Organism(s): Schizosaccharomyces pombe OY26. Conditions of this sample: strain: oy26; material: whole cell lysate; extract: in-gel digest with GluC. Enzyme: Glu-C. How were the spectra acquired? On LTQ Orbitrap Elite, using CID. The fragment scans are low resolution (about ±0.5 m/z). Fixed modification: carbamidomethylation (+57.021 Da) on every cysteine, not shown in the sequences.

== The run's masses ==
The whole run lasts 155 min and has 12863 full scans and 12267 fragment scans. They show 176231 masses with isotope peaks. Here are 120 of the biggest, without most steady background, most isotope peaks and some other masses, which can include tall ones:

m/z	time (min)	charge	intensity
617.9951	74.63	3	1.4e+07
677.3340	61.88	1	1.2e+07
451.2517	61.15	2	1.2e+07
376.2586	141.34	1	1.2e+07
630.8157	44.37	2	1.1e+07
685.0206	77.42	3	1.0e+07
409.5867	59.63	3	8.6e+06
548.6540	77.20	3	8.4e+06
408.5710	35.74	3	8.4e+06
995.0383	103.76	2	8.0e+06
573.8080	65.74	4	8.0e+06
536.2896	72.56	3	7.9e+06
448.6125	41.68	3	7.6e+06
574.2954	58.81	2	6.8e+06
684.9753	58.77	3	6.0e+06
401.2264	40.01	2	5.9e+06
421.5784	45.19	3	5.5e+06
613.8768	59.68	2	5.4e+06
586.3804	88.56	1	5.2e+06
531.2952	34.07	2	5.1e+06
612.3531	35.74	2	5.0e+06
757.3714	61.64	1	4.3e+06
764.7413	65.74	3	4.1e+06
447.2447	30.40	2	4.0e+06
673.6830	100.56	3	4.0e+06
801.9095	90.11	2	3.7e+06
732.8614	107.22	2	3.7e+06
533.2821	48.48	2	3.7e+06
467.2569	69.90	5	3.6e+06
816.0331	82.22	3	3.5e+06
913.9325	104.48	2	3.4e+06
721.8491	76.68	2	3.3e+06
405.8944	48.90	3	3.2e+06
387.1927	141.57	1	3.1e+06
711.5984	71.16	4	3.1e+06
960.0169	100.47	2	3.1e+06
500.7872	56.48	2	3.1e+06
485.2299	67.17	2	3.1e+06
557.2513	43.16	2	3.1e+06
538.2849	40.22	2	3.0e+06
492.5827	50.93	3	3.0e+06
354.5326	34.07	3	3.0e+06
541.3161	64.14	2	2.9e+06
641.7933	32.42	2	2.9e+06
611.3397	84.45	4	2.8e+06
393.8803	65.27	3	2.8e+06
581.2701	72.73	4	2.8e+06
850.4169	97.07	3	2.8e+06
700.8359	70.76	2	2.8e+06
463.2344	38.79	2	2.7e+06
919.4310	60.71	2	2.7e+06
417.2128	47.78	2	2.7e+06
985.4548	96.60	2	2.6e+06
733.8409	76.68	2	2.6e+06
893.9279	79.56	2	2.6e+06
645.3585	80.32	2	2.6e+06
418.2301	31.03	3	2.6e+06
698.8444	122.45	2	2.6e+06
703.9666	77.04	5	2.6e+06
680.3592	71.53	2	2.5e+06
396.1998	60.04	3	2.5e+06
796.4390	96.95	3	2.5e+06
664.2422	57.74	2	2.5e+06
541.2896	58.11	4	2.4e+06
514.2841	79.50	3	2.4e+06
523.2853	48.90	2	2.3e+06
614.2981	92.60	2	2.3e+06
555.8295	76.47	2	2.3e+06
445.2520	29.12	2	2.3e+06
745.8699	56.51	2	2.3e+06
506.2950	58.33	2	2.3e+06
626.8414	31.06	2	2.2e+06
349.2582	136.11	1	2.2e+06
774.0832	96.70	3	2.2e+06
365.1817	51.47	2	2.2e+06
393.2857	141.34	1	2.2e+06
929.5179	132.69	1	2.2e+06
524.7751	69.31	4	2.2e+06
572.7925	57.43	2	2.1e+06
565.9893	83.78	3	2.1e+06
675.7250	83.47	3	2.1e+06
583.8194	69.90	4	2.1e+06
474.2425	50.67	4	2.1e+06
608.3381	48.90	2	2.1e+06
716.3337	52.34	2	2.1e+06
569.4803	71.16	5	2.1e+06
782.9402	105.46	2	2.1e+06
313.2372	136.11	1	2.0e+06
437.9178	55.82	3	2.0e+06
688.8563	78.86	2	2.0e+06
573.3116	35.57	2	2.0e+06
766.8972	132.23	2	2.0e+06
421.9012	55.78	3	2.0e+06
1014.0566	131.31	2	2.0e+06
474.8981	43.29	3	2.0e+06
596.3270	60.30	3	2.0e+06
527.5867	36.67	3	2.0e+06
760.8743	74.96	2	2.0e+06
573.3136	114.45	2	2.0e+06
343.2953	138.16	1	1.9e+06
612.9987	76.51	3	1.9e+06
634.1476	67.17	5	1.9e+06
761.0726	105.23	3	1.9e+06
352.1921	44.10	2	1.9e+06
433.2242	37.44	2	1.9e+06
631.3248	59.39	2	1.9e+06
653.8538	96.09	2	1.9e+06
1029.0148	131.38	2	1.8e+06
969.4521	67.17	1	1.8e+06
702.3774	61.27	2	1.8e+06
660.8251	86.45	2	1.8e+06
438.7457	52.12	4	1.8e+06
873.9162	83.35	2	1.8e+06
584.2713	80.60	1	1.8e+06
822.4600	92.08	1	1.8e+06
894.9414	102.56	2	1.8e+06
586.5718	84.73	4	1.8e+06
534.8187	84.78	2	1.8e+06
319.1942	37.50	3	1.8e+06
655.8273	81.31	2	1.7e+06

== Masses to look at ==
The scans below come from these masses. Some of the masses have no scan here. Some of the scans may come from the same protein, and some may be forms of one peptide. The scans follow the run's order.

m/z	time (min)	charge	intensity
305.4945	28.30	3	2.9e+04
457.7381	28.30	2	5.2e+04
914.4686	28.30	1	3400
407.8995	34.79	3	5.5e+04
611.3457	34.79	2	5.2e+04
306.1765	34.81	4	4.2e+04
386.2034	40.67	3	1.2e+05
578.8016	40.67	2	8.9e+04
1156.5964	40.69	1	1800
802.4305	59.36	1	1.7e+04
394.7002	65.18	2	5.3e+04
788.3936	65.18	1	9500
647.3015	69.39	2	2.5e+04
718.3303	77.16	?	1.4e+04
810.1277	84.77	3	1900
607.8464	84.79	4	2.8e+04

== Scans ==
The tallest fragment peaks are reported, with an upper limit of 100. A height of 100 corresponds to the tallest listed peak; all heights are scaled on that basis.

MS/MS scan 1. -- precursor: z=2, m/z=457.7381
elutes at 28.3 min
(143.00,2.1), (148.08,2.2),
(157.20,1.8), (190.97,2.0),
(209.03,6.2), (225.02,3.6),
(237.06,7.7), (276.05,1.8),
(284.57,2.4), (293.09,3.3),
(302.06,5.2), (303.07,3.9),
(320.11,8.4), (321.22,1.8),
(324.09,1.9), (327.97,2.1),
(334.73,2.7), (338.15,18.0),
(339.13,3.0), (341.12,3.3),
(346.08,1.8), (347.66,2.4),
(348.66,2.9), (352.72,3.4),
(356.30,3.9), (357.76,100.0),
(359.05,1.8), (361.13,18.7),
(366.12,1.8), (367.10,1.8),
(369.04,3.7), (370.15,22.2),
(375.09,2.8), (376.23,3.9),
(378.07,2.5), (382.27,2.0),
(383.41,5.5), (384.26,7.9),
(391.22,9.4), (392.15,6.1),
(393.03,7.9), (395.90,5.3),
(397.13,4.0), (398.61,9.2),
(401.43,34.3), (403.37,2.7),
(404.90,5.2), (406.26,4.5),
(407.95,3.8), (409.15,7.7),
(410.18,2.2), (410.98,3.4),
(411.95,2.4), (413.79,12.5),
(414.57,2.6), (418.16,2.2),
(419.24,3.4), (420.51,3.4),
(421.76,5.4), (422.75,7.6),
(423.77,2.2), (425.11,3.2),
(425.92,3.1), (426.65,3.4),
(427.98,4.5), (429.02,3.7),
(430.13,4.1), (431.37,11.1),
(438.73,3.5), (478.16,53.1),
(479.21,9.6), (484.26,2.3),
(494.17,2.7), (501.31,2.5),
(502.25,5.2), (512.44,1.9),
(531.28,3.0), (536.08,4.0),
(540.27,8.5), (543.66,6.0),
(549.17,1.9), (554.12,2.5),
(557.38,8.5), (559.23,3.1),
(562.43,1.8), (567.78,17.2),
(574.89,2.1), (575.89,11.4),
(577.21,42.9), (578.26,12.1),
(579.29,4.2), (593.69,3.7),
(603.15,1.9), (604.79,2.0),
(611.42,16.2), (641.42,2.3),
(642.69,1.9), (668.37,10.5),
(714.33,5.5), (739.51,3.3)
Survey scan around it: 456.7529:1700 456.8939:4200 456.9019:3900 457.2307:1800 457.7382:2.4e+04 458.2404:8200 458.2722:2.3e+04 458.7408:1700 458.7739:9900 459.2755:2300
Assignment: LSHVSSRE
Probability: 0.99
Matched peaks: {"148.08": "y1", "320.11": "b3-18", "338.15": "b3", "357.76": "y6^2+", "391.22": "y3", "401.43": "y7^2+", "419.24": "b4-18", "478.16": "y4", "479.21": "y4 isotope", "559.23": "y5-18", "577.21": "y5", "578.26": "y5 isotope", "611.42": "b6", "714.33": "y6"}

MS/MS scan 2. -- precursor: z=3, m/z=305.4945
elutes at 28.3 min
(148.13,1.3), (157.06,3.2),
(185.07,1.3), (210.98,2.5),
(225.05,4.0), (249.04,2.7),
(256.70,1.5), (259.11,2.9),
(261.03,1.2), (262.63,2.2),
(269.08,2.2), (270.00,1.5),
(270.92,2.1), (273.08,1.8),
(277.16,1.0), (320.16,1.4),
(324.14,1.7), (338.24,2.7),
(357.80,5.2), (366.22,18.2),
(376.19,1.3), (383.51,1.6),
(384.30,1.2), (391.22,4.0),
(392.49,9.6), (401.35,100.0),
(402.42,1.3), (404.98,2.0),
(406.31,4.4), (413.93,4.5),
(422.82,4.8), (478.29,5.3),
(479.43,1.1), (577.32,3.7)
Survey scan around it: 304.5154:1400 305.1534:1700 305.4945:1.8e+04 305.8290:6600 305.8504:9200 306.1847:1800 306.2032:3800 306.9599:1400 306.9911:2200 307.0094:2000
Same neutral mass as scan 1, at another charge and at about the same time. The peaks in common include scan 1's b3, y3, y4, y5, y6^2+ and y7^2+.
Assignment: LSHVSSRE
Probability: 0.99
Matched peaks: {"338.24": "b3", "357.80": "y6^2+", "391.22": "y3", "392.49": "y7-18^2+", "401.35": "y7^2+", "478.29": "y4", "479.43": "y4 isotope", "577.32": "y5"}

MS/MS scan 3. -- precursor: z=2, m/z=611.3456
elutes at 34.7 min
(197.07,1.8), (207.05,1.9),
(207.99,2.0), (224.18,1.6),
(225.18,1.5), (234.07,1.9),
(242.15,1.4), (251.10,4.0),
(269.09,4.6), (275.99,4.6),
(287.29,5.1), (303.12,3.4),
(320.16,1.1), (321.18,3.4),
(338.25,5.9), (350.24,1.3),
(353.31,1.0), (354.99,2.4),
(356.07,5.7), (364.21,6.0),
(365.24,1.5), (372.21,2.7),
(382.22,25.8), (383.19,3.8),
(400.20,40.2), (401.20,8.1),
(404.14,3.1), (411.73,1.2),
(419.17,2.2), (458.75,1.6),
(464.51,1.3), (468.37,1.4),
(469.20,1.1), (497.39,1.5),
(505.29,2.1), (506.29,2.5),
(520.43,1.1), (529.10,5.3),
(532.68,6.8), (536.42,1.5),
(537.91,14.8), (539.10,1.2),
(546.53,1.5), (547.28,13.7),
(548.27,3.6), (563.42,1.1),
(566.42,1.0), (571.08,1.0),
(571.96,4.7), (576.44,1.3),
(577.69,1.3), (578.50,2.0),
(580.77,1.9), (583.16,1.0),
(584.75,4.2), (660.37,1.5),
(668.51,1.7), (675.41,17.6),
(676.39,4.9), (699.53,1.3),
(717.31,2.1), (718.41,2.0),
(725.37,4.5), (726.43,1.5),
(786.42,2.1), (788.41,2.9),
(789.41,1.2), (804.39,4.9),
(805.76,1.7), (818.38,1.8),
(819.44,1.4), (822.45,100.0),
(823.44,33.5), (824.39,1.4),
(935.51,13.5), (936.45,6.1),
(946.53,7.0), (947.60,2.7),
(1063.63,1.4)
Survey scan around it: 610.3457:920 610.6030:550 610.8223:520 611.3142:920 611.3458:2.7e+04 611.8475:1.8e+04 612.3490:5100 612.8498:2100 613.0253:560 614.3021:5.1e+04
Assignment: GTKLPGYTKKE
Probability: 0.99
Matched peaks: {"269.09": "b3-18", "287.29": "b3", "372.21": "a4", "382.22": "b4-18", "400.20": "b4", "401.20": "b4 isotope", "404.14": "y3", "505.29": "y4", "537.91": "b10^2+", "717.31": "b7", "725.37": "y6", "726.43": "y6 isotope", "804.39": "y7-18", "822.45": "y7", "823.44": "y7 isotope", "935.51": "y8", "936.45": "y8 isotope", "946.53": "b9", "947.60": "b9 isotope"}

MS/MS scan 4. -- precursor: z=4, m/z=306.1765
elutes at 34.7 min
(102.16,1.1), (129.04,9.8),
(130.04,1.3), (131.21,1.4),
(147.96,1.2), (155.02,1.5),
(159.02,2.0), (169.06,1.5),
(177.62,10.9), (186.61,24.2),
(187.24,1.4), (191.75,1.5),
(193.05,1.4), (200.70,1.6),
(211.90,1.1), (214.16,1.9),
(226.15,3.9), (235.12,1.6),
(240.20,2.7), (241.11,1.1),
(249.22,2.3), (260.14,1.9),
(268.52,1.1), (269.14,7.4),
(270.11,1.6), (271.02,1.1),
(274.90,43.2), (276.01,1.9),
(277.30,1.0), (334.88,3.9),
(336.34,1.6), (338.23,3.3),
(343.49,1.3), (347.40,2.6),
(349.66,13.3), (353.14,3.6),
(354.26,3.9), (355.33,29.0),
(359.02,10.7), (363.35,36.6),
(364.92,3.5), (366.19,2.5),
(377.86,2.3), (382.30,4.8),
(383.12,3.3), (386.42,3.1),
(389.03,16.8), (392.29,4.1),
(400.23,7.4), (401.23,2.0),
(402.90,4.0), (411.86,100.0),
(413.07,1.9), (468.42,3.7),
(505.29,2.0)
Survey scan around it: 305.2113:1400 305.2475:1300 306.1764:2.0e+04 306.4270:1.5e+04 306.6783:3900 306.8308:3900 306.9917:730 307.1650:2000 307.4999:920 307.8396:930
Assignment: GTKLPGYTKKE
Probability: 0.99
Matched peaks: {"159.02": "b2", "249.22": "b5^2+", "274.90": "y7^3+", "334.88": "y5^2+", "355.33": "y9^3+", "359.02": "b10^3+ or b7^2+", "363.35": "y6^2+", "382.30": "b4-18", "389.03": "y10^3+", "400.23": "b4", "401.23": "b4 isotope", "411.86": "y7^2+", "468.42": "y8^2+", "505.29": "y4"}

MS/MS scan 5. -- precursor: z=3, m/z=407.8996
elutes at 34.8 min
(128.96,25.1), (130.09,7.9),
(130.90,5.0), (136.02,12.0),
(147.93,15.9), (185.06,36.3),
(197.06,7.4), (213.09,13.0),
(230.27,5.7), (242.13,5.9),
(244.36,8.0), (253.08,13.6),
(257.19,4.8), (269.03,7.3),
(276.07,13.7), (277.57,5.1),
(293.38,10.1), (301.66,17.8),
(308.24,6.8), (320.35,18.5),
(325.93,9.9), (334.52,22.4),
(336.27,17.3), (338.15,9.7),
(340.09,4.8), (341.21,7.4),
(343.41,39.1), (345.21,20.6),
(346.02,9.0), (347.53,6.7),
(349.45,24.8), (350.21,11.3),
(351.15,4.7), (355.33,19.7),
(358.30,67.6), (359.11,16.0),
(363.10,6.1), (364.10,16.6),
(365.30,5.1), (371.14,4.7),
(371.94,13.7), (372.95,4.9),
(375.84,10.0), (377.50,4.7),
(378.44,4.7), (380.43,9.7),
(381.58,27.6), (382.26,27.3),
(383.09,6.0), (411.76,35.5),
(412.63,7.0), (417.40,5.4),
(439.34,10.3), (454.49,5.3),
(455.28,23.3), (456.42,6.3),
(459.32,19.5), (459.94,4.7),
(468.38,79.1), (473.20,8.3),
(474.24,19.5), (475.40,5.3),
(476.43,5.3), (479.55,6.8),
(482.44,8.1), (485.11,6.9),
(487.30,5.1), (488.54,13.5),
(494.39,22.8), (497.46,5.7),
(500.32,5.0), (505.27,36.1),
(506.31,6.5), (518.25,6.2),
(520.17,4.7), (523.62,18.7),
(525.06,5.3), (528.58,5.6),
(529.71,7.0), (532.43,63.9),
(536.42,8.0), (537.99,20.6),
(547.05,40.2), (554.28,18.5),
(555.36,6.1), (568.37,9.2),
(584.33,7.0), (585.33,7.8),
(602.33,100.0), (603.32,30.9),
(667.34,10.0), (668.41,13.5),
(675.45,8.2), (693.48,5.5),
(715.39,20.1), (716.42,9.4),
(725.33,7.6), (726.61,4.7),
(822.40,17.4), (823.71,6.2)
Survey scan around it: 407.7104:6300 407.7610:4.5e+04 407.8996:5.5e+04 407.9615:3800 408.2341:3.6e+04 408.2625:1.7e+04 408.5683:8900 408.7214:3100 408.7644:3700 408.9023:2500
Same neutral mass as scan 4, at another charge and at about the same time. Recurring here: that scan's y4, y7^2+ and y8^2+.
Assignment: GTKLPGYTKKE
Probability: 0.99
Matched peaks: {"136.02": "immonium Y", "147.93": "y1", "276.07": "y2", "382.26": "b4-18", "383.09": "b4-18 isotope", "411.76": "y7^2+", "468.38": "y8^2+", "487.30": "y4-18", "505.27": "y4", "506.31": "y4 isotope", "532.43": "y9^2+", "537.99": "b10^2+", "554.28": "b6", "555.36": "b6 isotope", "668.41": "y5", "725.33": "y6", "822.40": "y7"}

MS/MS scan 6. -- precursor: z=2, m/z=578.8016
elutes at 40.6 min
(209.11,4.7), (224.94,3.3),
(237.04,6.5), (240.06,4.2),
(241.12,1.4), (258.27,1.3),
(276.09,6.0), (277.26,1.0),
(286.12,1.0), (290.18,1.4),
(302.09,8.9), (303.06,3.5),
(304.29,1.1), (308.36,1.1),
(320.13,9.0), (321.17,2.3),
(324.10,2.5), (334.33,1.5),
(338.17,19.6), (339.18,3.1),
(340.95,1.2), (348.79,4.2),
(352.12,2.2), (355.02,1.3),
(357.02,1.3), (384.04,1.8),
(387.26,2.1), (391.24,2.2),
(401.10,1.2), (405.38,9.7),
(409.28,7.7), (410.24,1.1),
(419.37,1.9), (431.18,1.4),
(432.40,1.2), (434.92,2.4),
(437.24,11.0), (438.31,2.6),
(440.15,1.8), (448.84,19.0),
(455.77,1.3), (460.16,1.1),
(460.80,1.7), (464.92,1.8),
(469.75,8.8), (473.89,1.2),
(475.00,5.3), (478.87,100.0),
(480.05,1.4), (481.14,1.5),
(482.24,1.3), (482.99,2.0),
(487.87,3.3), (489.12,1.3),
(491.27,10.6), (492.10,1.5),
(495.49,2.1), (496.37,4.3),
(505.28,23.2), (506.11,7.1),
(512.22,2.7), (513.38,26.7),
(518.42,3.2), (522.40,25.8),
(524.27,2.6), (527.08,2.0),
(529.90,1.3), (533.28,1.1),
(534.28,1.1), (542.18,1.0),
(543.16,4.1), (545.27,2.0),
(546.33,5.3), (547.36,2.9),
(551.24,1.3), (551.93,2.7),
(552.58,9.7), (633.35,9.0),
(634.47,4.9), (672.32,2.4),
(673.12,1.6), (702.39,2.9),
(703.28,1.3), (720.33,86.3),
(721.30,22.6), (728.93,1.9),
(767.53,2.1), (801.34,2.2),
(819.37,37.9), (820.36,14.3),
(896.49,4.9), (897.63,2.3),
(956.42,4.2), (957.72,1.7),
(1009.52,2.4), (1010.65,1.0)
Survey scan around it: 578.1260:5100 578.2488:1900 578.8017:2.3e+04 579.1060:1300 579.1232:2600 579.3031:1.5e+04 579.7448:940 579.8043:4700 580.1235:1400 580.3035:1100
Compared with scan 2, the neutral mass is about 242.13 Da heavier. Shared peaks include scan 2's b3. Moved by the same mass, divided by the ion's charge: scan 2's y3 to 633.35 (y5 here), y4 to 720.33 (y6 here), y5 to 819.37 (y7 here), y6^2+ to 478.87 (y8^2+ here), y7^2+ to 522.40 (y9^2+ here).
Assignment: LSHVSSRELE
Probability: 0.99
Matched peaks: {"320.13": "b3-18", "338.17": "b3", "409.28": "a4", "437.24": "b4", "438.31": "b4 isotope", "448.84": "b8^2+", "469.75": "y8-18^2+", "478.87": "y8^2+", "505.28": "b9^2+", "513.38": "y9-18^2+", "522.40": "y9^2+", "524.27": "b5", "546.33": "y4", "633.35": "y5", "634.47": "y5 isotope", "702.39": "y6-18", "720.33": "y6", "721.30": "y6 isotope", "767.53": "b7", "801.34": "y7-18", "819.37": "y7", "820.36": "y7 isotope", "896.49": "b8", "897.63": "b8 isotope", "956.42": "y8", "1009.52": "b9", "1010.65": "b9 isotope"}

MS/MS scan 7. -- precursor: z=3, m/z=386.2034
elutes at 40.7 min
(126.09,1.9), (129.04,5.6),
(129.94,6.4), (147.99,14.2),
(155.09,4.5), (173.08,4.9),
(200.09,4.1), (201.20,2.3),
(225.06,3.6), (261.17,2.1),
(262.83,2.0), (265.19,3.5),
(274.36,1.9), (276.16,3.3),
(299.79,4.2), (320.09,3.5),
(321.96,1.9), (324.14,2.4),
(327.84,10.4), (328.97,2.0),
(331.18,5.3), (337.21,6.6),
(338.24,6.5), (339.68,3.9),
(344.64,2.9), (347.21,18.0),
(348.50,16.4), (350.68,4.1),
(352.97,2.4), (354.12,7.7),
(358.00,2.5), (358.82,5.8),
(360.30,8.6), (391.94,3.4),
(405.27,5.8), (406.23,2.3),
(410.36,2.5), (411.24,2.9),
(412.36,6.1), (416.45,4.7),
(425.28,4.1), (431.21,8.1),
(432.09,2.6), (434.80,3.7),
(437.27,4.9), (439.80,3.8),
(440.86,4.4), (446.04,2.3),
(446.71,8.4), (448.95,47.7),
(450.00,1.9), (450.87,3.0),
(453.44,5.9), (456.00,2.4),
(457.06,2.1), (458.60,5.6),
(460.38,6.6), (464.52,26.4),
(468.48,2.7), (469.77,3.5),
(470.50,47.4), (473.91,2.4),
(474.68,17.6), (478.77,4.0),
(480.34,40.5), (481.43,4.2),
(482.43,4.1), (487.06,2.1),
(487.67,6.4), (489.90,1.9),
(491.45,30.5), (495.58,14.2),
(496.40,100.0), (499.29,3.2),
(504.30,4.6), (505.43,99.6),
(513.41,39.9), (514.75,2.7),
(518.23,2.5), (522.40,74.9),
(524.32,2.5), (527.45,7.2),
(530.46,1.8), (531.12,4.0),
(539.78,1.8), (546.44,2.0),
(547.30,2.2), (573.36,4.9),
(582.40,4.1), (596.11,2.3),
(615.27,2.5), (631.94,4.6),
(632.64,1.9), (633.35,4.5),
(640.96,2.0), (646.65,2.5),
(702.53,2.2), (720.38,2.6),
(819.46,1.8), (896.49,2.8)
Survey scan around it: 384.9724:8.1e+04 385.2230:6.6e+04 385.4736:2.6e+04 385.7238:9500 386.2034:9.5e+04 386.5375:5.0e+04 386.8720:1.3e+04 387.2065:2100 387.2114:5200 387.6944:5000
The same neutral mass as scan 6, at another charge and at about the same time. The peaks in common include scan 6's b5, b8, b8^2+, b9^2+, y5, y6, y7 and y9^2+.
Assignment: LSHVSSRELE
Probability: 0.99
Matched peaks: {"147.99": "y1", "261.17": "y2", "348.50": "y9^3+", "437.27": "b4", "448.95": "b8^2+", "496.40": "b9-18^2+", "505.43": "b9^2+", "513.41": "y9-18^2+", "522.40": "y9^2+", "524.32": "b5", "633.35": "y5", "720.38": "y6", "819.46": "y7", "896.49": "b8"}

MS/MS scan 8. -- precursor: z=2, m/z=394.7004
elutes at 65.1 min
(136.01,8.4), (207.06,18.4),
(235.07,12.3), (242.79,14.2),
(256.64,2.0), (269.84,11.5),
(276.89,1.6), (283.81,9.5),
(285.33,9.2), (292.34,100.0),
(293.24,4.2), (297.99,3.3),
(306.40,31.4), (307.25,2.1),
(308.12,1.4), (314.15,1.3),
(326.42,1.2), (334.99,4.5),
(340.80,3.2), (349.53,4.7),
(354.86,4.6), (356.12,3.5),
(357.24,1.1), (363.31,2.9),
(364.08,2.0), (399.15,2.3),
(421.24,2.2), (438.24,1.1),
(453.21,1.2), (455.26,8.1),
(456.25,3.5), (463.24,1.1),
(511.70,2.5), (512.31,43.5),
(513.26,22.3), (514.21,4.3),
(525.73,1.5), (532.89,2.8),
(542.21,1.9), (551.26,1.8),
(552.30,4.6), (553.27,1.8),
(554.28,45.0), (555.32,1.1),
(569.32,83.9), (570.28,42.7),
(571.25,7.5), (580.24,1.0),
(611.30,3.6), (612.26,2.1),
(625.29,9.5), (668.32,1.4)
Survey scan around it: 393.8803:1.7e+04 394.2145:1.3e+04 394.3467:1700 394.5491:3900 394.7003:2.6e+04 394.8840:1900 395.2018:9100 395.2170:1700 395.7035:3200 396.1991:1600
Assignment: YAGIHLD
Probability: 0.95
Matched peaks: {"207.06": "a2", "235.07": "b2", "292.34": "b3", "554.28": "y5", "555.32": "y5 isotope", "625.29": "y6"}

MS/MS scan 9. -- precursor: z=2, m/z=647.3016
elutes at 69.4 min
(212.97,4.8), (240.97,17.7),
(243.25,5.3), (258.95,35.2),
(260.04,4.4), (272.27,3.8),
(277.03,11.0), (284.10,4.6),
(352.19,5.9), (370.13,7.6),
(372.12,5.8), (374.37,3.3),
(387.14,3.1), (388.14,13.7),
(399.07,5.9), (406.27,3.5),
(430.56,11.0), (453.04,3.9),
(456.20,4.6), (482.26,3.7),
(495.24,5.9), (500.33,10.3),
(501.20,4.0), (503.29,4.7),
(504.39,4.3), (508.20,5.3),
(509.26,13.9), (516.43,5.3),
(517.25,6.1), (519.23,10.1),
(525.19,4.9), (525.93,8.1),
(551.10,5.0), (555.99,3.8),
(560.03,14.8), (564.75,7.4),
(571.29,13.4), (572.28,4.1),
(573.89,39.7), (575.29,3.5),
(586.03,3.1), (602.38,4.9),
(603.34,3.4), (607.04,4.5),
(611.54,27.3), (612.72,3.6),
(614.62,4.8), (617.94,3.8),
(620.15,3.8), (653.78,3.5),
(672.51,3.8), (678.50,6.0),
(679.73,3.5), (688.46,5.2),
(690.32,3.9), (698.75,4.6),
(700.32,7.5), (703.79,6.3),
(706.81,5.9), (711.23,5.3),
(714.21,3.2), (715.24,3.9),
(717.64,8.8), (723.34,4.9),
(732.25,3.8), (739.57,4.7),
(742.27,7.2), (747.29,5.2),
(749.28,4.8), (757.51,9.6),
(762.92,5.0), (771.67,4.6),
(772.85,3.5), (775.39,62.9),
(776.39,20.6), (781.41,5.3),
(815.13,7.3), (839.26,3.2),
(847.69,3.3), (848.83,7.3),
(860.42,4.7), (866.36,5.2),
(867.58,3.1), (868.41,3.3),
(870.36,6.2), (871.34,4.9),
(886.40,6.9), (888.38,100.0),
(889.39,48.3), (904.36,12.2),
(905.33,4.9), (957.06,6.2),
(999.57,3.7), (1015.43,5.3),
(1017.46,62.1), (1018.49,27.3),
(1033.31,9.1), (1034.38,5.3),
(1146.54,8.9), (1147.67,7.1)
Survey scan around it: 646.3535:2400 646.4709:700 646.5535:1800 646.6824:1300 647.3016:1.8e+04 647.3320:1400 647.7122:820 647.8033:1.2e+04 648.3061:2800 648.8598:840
Assignment: IGREDGFIEEE
Probability: 0.99
Matched peaks: {"277.03": "y2", "388.14": "y3-18 or b7^2+", "406.27": "y3", "456.20": "b4", "509.26": "b9^2+", "519.23": "y4", "571.29": "b5", "572.28": "b5 isotope", "573.89": "b10^2+", "723.34": "y6", "757.51": "b7-18", "775.39": "b7", "776.39": "b7 isotope", "870.36": "b8-18", "888.38": "b8", "889.39": "b8 isotope", "999.57": "b9-18", "1017.46": "b9", "1018.49": "b9 isotope", "1146.54": "b10", "1147.67": "b10 isotope"}

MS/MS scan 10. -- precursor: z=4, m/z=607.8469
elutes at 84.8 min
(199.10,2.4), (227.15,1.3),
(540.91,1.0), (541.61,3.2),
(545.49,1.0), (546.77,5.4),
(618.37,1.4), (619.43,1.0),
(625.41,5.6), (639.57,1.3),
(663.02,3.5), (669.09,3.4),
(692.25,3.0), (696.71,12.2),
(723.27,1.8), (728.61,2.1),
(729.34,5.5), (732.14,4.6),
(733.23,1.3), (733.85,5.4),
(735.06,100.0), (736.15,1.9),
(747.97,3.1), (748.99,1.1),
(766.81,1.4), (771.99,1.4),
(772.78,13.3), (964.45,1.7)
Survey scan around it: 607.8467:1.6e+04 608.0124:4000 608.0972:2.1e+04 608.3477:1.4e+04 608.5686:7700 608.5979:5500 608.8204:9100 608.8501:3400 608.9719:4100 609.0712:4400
Assignment: LLDTLPRTSSVAIISTKDLQKE
Probability: 0.90
Matched peaks: {"199.10": "a2", "663.02": "y18^3+", "696.71": "y19^3+", "732.14": "b14-18^2+", "735.06": "y20^3+", "772.78": "y21^3+"}

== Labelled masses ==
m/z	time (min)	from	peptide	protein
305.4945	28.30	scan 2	LSHVSSRE	arg11
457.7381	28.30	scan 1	LSHVSSRE	arg11
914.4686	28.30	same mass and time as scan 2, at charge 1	LSHVSSRE	arg11
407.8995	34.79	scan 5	GTKLPGYTKKE	arg11
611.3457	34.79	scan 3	GTKLPGYTKKE	arg11
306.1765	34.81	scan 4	GTKLPGYTKKE	arg11
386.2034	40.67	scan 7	LSHVSSRELE	arg11
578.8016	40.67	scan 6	LSHVSSRELE	arg11
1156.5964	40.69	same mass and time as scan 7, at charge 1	LSHVSSRELE	arg11
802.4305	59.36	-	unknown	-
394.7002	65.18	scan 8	YAGIHLD	arg11
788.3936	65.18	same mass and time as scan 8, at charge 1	YAGIHLD	arg11
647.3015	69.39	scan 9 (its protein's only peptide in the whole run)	IGREDGFIEEE	spt5 (rests on one peptide)
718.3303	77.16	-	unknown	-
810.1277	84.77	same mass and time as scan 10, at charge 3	LLDTLPRTSSVAIISTKDLQKE	arg11
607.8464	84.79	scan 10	LLDTLPRTSSVAIISTKDLQKE	arg11

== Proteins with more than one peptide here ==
- Scans 1, 2, 3, 4, 5, 6, 7, 8 and 10: 5 peptides of Protein arg11, mitochondrial (arg11, P31318). These scans cover residues 310-331, 598-618 and 879-885 of its 885 residues.